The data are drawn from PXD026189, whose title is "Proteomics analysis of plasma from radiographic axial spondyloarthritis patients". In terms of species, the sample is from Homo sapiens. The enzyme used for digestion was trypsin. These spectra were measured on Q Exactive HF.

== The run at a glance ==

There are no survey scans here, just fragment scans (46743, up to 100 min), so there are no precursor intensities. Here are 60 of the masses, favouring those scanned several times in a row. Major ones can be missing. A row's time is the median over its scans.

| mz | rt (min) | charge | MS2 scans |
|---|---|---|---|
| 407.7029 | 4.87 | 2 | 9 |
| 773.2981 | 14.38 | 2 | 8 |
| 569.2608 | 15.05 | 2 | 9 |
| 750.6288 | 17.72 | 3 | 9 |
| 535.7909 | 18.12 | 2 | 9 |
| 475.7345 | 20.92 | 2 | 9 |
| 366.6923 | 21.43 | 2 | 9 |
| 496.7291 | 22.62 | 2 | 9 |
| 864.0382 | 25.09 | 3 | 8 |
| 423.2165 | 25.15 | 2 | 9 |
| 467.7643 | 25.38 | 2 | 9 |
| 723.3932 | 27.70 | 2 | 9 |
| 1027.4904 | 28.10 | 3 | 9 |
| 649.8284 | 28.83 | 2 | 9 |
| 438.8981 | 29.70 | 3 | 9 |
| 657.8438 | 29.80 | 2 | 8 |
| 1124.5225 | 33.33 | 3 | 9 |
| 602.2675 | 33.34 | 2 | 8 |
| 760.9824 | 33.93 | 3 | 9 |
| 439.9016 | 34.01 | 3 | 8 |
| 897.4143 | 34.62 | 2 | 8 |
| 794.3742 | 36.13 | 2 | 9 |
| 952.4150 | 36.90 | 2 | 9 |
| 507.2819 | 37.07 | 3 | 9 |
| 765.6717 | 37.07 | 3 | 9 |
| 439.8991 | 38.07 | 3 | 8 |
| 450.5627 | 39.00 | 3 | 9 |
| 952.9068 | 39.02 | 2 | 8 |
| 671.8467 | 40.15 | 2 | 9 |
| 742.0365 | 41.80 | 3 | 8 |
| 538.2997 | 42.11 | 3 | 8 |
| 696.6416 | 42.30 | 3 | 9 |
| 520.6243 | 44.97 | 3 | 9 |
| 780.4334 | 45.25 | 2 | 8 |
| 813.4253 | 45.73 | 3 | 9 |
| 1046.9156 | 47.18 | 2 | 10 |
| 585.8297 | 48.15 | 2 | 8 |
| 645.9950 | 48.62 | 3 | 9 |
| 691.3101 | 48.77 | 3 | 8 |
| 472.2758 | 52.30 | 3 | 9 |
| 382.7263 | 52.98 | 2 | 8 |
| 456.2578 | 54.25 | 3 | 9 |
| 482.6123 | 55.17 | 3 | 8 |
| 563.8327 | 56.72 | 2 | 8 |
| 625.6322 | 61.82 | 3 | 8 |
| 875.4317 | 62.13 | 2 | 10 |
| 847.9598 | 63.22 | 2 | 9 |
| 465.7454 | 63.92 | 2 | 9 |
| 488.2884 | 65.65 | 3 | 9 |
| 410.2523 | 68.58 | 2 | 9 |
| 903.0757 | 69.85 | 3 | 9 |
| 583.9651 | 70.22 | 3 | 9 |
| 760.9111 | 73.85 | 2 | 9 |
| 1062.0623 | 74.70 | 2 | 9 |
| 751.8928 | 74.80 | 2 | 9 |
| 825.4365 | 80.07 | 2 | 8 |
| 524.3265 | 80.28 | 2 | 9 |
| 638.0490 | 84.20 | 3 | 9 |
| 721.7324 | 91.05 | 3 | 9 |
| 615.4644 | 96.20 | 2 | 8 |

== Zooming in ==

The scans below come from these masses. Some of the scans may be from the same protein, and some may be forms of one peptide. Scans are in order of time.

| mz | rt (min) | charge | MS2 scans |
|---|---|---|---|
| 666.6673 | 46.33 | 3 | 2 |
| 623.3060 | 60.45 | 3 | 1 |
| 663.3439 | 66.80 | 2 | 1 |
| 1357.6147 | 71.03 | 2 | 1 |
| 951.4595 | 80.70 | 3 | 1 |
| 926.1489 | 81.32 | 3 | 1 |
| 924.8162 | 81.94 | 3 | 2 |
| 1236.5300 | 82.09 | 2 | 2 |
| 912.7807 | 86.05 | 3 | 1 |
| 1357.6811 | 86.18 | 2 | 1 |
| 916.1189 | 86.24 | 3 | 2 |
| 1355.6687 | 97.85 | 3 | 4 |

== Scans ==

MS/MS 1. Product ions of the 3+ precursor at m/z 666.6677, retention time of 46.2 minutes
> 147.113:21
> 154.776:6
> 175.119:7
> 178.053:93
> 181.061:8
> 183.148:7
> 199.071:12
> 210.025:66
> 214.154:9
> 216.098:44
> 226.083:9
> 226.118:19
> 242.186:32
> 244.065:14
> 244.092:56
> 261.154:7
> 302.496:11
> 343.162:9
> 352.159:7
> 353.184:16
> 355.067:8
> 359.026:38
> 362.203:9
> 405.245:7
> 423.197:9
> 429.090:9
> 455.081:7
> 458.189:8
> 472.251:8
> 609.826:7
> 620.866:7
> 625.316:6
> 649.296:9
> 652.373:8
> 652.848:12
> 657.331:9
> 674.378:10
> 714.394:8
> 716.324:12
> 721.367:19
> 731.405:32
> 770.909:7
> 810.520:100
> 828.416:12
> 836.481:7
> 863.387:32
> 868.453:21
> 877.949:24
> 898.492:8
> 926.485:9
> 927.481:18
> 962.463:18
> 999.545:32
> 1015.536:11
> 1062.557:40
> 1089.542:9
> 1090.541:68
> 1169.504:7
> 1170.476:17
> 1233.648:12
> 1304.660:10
Peptide matches:
- NEVDVHAAFFHGQALTNK: very strong
From: Ceruloplasmin (CP, P00450)
Peak assignments: 244.092 = b2, 216.098 = a2, 731.405 = y7, 877.949 = y16^2+, 147.113 = y1, 868.453 = y8, 721.367 = y13^2+, 828.416 = y15^2+, 1233.648 = y11, 652.848 = y12^2+, 1015.536 = y9, 674.378 = y6, 1304.660 = y12, 423.197 = int(DVHA), 362.203 = y3, 343.162 = b3, 226.083 = b2-18, 458.189 = b4, 352.159 = int(DVH), 770.909 = y14^2+, 261.154 = y2

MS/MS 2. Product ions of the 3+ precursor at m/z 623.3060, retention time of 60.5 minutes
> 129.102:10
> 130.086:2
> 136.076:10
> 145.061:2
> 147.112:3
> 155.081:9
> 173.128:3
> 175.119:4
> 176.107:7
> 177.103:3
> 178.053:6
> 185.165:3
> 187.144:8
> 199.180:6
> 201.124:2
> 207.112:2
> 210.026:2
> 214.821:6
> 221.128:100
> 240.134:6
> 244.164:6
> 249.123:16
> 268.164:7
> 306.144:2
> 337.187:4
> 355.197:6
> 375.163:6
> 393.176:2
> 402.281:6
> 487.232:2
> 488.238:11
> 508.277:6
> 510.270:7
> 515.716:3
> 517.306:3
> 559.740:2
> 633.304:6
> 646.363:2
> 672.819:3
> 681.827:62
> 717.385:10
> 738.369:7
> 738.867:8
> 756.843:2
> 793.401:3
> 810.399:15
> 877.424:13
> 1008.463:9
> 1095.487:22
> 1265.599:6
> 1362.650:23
Peptide matches:
- TFGSLPGLSMC[Carbamidomethyl]AEDRVK: very strong
From: Ceruloplasmin (CP, P00450)
Peak assignments: 221.128 = a2, 681.827 = y12^2+, 1362.650 = y12, 1095.487 = y9, 249.123 = b2, 810.399 = y15^2+, 877.424 = y7, 129.102 = y1-18, 717.385 = y6, 155.081 = int(PG), 1008.463 = y8, 738.867 = y13^2+ M+1, 738.369 = y13^2+, 268.164 = int(LPG), 355.197 = int(GSLP), 402.281 = y3, 375.163 = b4-18, 633.304 = y11^2+, 1265.599 = y11, 517.306 = y4, 147.112 = y1, 173.128 = int(SL-28), 672.819 = y12-18^2+, 306.144 = b3, 130.086 = y1-17, 201.124 = int(SL), 393.176 = b4, 145.061 = int(GS)

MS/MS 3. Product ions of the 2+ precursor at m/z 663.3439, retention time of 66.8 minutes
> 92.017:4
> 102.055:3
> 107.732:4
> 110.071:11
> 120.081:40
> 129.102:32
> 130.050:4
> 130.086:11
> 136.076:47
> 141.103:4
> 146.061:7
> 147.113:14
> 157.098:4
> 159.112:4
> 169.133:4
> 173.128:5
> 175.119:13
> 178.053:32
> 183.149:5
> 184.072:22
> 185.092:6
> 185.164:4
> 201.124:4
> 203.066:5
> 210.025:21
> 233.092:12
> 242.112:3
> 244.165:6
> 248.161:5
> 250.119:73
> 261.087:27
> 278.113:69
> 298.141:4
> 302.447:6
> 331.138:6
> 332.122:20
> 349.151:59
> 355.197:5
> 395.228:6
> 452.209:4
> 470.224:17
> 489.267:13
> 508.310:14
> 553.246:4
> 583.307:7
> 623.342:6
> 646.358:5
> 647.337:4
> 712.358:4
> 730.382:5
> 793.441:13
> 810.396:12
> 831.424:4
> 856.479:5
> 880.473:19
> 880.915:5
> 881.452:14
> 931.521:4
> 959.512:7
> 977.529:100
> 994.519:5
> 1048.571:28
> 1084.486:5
Peptide matches:
- NYAPSGIDIFTK: very strong
From: Ceruloplasmin (CP, P00450)
Peak assignments: 977.529 = y9, 250.119 = a2, 278.113 = b2, 349.151 = b3, 136.076 = Y immonium, 120.081 = F immonium, 129.102 = y1-18, 1048.571 = y10, 261.087 = b2-17, 332.122 = b3-17, 880.473 = y8, 470.224 = int(PSGID), 147.113 = y1, 508.310 = y4, 489.267 = y9^2+, 793.441 = y7, 130.086 = y1-17, 583.307 = int(PSGIDI), 959.512 = y9-18, 395.228 = y3, 185.092 = int(PS), 623.342 = y5, 331.138 = b3-18, 248.161 = y2, 355.197 = int(PSGI), 157.098 = int(PS-28), 242.112 = int(PSG)

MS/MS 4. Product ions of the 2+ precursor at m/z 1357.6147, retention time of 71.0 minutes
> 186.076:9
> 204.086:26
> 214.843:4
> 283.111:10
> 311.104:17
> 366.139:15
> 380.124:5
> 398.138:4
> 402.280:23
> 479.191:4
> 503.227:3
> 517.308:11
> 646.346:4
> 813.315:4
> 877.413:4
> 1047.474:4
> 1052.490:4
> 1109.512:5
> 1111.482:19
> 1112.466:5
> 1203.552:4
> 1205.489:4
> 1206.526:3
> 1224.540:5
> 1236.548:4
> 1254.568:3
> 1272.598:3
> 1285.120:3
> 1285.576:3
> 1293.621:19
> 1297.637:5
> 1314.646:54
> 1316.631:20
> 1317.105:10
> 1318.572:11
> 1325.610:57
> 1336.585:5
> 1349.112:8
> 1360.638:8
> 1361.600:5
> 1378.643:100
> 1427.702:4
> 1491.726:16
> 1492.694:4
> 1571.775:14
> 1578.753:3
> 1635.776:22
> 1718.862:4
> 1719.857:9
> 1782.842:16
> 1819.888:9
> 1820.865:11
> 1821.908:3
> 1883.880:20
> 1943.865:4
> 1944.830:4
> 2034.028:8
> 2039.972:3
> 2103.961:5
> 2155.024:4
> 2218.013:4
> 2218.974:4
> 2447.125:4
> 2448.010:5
Against scan 2, the neutral mass is about 846.32 Da heavier. Shared peaks include scan 2's y3, y4 and y7.
Peptide matches:
- M[Oxidation]YSVNGYTFGSLPGLSM[Oxidation]C[Carbamidomethyl]AEDRVK: very strong
From: Ceruloplasmin (CP, P00450)
Peak assignments: 1378.643 = y12, 1325.610 = prec-64^2+, 1314.646 = y12-64, 402.280 = y3, 1635.776 = y15, 1883.880 = y17, 1111.482 = y9, 311.104 = b2, 1491.726 = y13, 1782.842 = y16, 1571.775 = y15-64, 517.308 = y4, 1318.572 = b12-18, 283.111 = a2, 1819.888 = y17-64, 1360.638 = y12-18, 1349.112 = prec-17^2+, 1361.600 = y12-17, 380.124 = b3-18, 2103.961 = y19, 1109.512 = y20^2+, 1336.585 = b12, 2218.013 = y20, 398.138 = b3, 877.413 = y7, 1052.490 = y19^2+, 479.191 = b4-18, 1205.489 = b11-18, 813.315 = b7-18, 646.346 = y5, 1578.753 = y14, 2039.972 = y19-64

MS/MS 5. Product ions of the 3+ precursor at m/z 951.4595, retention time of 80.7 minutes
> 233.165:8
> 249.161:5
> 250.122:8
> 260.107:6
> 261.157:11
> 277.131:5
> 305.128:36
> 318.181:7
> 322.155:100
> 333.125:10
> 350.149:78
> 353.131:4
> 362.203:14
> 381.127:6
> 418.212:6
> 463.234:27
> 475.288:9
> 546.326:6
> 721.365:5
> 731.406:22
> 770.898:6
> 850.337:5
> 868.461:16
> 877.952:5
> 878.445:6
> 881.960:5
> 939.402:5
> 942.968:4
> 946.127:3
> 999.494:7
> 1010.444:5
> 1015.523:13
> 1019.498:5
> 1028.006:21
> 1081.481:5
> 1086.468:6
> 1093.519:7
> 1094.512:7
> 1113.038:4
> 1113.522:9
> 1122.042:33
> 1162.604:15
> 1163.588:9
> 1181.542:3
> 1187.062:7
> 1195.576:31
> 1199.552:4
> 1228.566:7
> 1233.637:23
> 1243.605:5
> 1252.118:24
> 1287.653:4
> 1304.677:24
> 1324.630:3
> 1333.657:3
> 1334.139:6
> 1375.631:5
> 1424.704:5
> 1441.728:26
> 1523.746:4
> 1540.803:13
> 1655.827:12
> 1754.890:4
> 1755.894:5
Relative to scan 1, this peptide measures about 854.38 Da heavier. Recurring here: scan 1's y7, y8, y9, y11, y12, y13^2+, y14^2+ and y16^2+.
Peptide matches:
- WYLFGMGNEVDVHAAFFHGQALTNK: very strong
From: Ceruloplasmin (CP, P00450)
Peak assignments: 322.155 = a2, 350.149 = b2, 1122.042 = y21^2+, 1195.576 = y22^2+, 463.234 = b3, 1441.728 = y13, 1252.118 = y23^2+, 1304.677 = y12, 1233.637 = y11, 731.406 = y7, 1028.006 = y19^2+, 868.461 = y8, 1162.604 = y10, 362.203 = y3, 1015.523 = y9, 1540.803 = y14, 1655.827 = y15, 261.157 = y2, 475.288 = y4, 1113.522 = y21-17^2+, 1187.062 = y22-17^2+, 1093.519 = y20^2+, 999.494 = y18^2+, 318.181 = int(LFG), 546.326 = y5, 770.898 = y14^2+, 721.365 = y13^2+, 1755.894 = y16 M+1, 1081.481 = b19-17^2+, 1243.605 = y23-17^2+, 1019.498 = y19-17^2+, 877.952 = y16^2+, 1424.704 = y13-17, 1287.653 = y12-17, 1113.038 = y21-18^2+, 1754.890 = y16, 1333.657 = y24^2+, 1324.630 = y24-18^2+

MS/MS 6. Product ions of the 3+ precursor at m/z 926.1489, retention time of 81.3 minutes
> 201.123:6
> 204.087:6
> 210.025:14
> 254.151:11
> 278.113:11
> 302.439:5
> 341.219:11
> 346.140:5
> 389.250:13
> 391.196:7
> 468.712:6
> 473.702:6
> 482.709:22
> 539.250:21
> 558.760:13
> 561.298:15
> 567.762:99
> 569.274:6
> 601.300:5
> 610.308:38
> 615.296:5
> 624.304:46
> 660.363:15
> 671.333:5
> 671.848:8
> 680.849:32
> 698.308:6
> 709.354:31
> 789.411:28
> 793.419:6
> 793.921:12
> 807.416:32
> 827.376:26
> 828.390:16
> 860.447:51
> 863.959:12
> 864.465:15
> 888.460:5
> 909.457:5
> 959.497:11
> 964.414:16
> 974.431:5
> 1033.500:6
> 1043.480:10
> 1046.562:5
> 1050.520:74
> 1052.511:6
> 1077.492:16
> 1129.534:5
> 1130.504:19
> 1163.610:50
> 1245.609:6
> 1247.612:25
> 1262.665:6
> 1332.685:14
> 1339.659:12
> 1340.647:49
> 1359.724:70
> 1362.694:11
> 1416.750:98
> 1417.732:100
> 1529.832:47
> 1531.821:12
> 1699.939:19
Peptide matches:
- ERGPEEEHLGILGPVIW[Trp->Kynurenin]AEVGDTIR: strong
From: Ceruloplasmin (CP, P00450)
Peak assignments: 567.762 = b10^2+, 1416.750 = y13, 1050.520 = y9, 1359.724 = y12, 860.447 = y8, 1163.610 = y10, 1529.832 = y14, 624.304 = b11^2+, 680.849 = b12^2+, 807.416 = b15^2+, 709.354 = b13^2+, 789.411 = y7, 1247.612 = b11, 482.709 = b8^2+, 539.250 = b9^2+, 1699.939 = y16, 1077.492 = b9, 964.414 = b8, 864.465 = b16^2+ M+1, 660.363 = y6, 561.298 = y5, 558.760 = b10-18^2+, 389.250 = y3, 863.959 = b16^2+, 254.151 = int(GPV), 341.219 = int(GILG), 671.848 = b12-18^2+, 569.274 = b5, 1262.665 = y11, 698.308 = b6, 473.702 = b8-18^2+, 1033.500 = y9-17, 615.296 = b11-18^2+

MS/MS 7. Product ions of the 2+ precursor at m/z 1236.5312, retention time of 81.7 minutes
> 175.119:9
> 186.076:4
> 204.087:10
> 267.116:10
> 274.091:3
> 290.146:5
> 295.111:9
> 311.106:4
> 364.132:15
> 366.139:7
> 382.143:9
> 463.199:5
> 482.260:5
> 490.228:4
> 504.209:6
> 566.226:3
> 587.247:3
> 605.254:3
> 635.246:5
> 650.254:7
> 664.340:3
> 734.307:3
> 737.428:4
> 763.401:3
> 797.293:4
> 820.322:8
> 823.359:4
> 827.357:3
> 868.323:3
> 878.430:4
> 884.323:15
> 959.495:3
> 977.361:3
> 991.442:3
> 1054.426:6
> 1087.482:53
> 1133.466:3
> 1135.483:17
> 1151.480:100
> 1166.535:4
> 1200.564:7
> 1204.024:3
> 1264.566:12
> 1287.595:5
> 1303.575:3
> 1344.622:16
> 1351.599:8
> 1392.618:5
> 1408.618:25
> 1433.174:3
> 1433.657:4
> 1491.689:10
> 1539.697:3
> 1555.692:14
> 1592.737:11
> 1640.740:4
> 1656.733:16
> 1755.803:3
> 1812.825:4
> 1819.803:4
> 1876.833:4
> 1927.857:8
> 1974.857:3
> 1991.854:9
Peptide matches:
- MYSVN[Deamidated]GYTFGSLPGLSM[Oxidation]C[Carbamidomethyl]AEDR: very strong
From: Ceruloplasmin (CP, P00450)
Peak assignments: 1151.480 = y10, 1087.482 = y10-64, 1408.618 = y13, 1344.622 = y13-64, 1656.733 = y15, 884.323 = y7, 364.132 = b3-18, 1555.692 = y14, 1264.566 = y11, 1592.737 = y15-64, 267.116 = a2, 1491.689 = y14-64, 295.111 = b2, 382.143 = b3, 1991.854 = y18, 175.119 = y1, 1351.599 = y12, 1927.857 = y18-64, 820.322 = y7-64, 650.254 = y5, 1200.564 = y11-64, 1054.426 = y9, 1287.595 = y12-64, 635.246 = b6-18, 290.146 = y2, 463.199 = b4-18, 1876.833 = y17, 1819.803 = y16, 1812.825 = y17-64, 490.228 = y4, 797.293 = y6, 1133.466 = y10-18, 1303.575 = b12-18, 1755.803 = y16-64

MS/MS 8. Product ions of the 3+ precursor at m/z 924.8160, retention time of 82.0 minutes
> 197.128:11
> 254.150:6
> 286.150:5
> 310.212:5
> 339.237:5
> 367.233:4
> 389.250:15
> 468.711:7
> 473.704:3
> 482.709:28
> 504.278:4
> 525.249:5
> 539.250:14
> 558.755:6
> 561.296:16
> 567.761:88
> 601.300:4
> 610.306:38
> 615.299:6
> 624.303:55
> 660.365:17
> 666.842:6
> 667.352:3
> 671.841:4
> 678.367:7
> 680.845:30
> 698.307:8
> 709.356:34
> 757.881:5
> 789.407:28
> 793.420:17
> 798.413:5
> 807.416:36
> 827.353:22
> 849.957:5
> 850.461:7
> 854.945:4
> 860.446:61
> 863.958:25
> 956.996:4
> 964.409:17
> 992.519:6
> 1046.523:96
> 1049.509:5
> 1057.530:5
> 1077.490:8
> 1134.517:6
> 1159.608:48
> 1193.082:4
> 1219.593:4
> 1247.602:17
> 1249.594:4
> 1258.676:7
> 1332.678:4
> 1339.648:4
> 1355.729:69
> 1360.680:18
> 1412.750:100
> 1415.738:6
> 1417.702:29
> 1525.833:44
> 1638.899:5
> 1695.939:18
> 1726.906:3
Compared with scan 6, the neutral mass is about 4.00 Da lighter. Shared peaks include that scan's b13^2+, b15^2+, b16^2+, y3, y5, y6, y7 and y8. Moved by the same mass: scan 6's y9 to 1046.523, y10 to 1159.608, y11 to 1258.676, y12 to 1355.729, y13 to 1412.750.
Peptide matches:
- ERGPEEEHLGILGPVIWAEVGDTIR: very strong
From: Ceruloplasmin (CP, P00450)
Peak assignments: 1412.750 = y13, 1046.523 = y9, 567.761 = b10^2+, 1355.729 = y12, 860.446 = y8, 624.303 = b11^2+, 1159.608 = y10, 1525.833 = y14, 807.416 = b15^2+, 709.356 = b13^2+, 680.845 = b12^2+, 1417.702 = b13, 789.407 = y7, 482.709 = b8^2+, 863.958 = b16^2+, 827.353 = b7, 1360.680 = b12, 1695.939 = y16, 660.365 = y6, 964.409 = b8, 1247.602 = b11, 561.296 = y5, 389.250 = y3, 539.250 = b9^2+, 197.128 = int(PV), 1077.490 = b9, 698.307 = b6, 1258.676 = y11, 678.367 = y12^2+, 254.150 = int(GPV), 992.519 = b18^2+, 1134.517 = b10, 558.755 = b10-18^2+, 615.299 = b11-18^2+, 310.212 = int(PVI), 798.413 = b15-18^2+, 286.150 = b2, 757.881 = b14^2+, 367.233 = int(LGPV), 854.945 = b16-18^2+, 956.996 = b17^2+, 671.841 = b12-18^2+, 504.278 = y4, 473.704 = b8-18^2+, 1726.906 = b16

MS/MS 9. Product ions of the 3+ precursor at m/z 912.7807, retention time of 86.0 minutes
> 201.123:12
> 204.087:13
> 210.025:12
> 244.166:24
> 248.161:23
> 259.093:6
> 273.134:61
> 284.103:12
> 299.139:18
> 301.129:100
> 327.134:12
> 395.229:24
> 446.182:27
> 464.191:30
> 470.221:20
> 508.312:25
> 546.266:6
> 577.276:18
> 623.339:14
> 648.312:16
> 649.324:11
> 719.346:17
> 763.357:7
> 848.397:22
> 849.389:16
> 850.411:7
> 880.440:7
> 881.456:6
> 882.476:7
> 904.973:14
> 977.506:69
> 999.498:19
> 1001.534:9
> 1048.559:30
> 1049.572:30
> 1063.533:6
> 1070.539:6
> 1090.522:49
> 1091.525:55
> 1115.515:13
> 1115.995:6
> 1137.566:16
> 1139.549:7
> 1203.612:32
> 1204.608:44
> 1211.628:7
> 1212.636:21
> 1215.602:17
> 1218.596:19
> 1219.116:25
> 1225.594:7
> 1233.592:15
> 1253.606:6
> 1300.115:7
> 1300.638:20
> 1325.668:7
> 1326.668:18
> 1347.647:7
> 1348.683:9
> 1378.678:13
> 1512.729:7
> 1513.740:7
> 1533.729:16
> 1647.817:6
Relative to scan 3, this peptide measures about 1410.65 Da heavier. Recurring here: that scan's y2, y3 and y4.
Peptide matches:
- HYYIAAEEIIWNYAPSGIDIFTK, carrying a sodium ion in place of a proton (+21.982 Da) at an undetermined site: strong
From: Ceruloplasmin (CP, P00450)
Peak assignments: 301.129 = b2, 273.134 = a2, 1091.525 = b9 M+1, 1090.522 = b9, 1204.608 = b10 M+1, 1203.612 = b10, 464.191 = b3, 446.182 = b3-18, 508.312 = y4, 395.229 = y3, 248.161 = y2, 848.397 = b7, 1218.596 = y21^2+, 999.498 = y9, 577.276 = b4, 299.139 = int(YY-28), 719.346 = b6, 1215.602 = y11-18, 1533.729 = y13, 648.312 = b5, 1233.592 = y11, 327.134 = int(YY), 1347.647 = y12, 880.440 = y15^2+, 1300.115 = y22^2+, 259.093 = int(EE), 1070.539 = y10

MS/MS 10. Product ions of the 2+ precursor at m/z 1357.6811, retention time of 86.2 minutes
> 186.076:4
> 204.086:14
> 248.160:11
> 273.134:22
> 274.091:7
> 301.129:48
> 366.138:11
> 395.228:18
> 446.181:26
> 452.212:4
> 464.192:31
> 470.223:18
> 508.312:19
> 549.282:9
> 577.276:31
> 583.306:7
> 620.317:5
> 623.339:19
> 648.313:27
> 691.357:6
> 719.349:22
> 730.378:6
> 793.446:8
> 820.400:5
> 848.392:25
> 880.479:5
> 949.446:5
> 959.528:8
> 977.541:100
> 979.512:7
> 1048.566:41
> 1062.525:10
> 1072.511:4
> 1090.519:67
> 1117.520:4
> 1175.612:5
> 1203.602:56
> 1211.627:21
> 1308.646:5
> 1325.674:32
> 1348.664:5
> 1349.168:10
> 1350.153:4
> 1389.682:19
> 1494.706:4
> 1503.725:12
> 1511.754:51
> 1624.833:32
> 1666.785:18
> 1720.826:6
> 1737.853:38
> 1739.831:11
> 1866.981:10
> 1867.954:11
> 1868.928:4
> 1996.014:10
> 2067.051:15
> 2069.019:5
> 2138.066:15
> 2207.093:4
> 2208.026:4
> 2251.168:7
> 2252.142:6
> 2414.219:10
Against scan 9, this peptide measures about 21.97 Da lighter. Recurring here: scan 9's b5, b6, b7, b9, b10, y2, y3 and y4. Shifted by that mass: that scan's y10 to 1048.566, y11 to 1211.627, y12 to 1325.674, y13 to 1511.754.
Peptide matches:
- HYYIAAEEIIWNYAPSGIDIFTK: very strong
From: Ceruloplasmin (CP, P00450)
Peak assignments: 1090.519 = b9, 1203.602 = b10, 1511.754 = y13, 301.129 = b2, 1048.566 = y10, 1325.674 = y12, 1624.833 = y14, 464.192 = b3, 577.276 = b4, 648.313 = b5, 446.181 = b3-18, 848.392 = b7, 719.349 = b6, 273.134 = a2, 1211.627 = y11, 1389.682 = b11, 508.312 = y4, 623.339 = y5, 395.228 = y3, 1666.785 = b13, 470.223 = int(PSGID), 2138.066 = y19, 2067.051 = y18, 1503.725 = b12, 248.160 = y2, 1349.168 = prec-17^2+, 1996.014 = y17, 2414.219 = y21, 1062.525 = a9, 549.282 = a4, 793.446 = y7, 583.306 = int(PSGIDI), 2251.168 = y20, 691.357 = a6, 1348.664 = prec-18^2+, 880.479 = y8, 1308.646 = y12-17, 620.317 = a5, 820.400 = a7, 1175.612 = a10, 1072.511 = b9-18

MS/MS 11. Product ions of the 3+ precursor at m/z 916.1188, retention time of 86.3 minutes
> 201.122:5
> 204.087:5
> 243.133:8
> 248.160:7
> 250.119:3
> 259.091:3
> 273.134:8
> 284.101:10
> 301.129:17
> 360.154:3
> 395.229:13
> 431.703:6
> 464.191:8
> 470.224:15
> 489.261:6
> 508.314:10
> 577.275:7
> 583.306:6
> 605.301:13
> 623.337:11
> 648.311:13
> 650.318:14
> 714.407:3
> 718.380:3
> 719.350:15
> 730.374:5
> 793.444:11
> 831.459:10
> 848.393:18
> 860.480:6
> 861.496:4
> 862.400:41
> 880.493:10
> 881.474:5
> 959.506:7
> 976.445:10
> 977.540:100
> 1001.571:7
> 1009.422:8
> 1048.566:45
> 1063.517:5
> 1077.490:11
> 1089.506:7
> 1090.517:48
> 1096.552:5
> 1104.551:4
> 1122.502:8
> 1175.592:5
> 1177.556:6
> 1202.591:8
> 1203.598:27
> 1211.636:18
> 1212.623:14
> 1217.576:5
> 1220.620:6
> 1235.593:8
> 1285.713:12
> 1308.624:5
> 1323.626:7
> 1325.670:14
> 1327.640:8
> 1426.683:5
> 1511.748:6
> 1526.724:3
Peptide matches: unassigned

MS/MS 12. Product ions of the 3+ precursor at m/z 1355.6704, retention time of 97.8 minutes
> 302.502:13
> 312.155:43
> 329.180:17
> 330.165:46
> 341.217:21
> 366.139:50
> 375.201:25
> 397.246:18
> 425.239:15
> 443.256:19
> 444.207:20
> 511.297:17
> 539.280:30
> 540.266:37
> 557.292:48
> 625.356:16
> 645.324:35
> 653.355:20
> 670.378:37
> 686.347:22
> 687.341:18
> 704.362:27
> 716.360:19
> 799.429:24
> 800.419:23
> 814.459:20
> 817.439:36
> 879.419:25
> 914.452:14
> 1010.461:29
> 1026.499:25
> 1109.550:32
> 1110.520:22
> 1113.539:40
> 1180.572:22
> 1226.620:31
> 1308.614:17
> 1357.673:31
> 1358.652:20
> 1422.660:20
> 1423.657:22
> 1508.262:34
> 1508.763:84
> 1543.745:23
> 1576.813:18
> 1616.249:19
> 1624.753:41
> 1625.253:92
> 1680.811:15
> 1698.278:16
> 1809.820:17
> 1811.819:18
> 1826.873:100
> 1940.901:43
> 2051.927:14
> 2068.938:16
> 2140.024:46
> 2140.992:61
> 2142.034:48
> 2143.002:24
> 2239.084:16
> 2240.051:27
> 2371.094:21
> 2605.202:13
Peptide matches:
- IDTINLFPATLFDAYMVAQNPGEWMLSC[Carbamidomethyl]QNLNHLK: strong
From: Ceruloplasmin (CP, P00450)
Peak assignments: 1826.873 = b16, 1625.253 = y28^2+ M+1, 557.292 = b5, 330.165 = b3, 2140.024 = y18, 312.155 = b3-18, 1940.901 = y16, 1624.753 = y28^2+, 1113.539 = y9, 540.266 = b5-17, 670.378 = b6, 817.439 = b7, 645.324 = int(PATLFD), 1226.620 = y10, 1357.673 = y11, 539.280 = b5-18, 1026.499 = y8, 375.201 = int(NLF), 799.429 = b7-18, 800.419 = b7-17, 1543.745 = y12, 341.217 = int(INL), 653.355 = b6-17, 444.207 = int(DTIN), 443.256 = b4, 1616.249 = y28-17^2+, 397.246 = y3, 511.297 = y4, 1809.820 = y15-17, 329.180 = int(TIN), 1698.278 = y29^2+, 2239.084 = b20, 2068.938 = y17, 425.239 = b4-18, 2051.927 = y17-17

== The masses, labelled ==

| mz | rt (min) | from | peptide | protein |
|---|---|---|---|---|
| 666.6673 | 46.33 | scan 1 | NEVDVHAAFFHGQALTNK | CP |
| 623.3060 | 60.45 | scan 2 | TFGSLPGLSMC[Carbamidomethyl]AEDRVK | CP |
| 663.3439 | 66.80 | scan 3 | NYAPSGIDIFTK | CP |
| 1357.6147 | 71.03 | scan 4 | M[Oxidation]YSVNGYTFGSLPGLSM[Oxidation]C[Carbamidomethyl]AEDRVK | CP |
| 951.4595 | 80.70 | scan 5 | WYLFGMGNEVDVHAAFFHGQALTNK | CP |
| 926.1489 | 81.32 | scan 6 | ERGPEEEHLGILGPVIW[Trp->Kynurenin]AEVGDTIR | CP |
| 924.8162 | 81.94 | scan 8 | ERGPEEEHLGILGPVIWAEVGDTIR | CP |
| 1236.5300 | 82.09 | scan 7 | MYSVN[Deamidated]GYTFGSLPGLSM[Oxidation]C[Carbamidomethyl]AEDR | CP |
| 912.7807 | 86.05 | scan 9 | HYYIAAEEIIWNYAPSGIDIFTK with a sodium ion in place of a proton (+21.982 Da); the site is not settled | CP |
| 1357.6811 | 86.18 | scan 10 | HYYIAAEEIIWNYAPSGIDIFTK | CP |
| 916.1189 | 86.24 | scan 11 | unknown | - |
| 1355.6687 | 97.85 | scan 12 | IDTINLFPATLFDAYMVAQNPGEWMLSC[Carbamidomethyl]QNLNHLK | CP |

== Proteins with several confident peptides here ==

- Scans 1, 2, 3, 4, 5, 6, 7, 8, 9, 10 and 12: 9 peptides of Ceruloplasmin (CP, P00450). These scans cover residues 259-307, 311-345, 373-395 and 438-462 of its 1065 residues.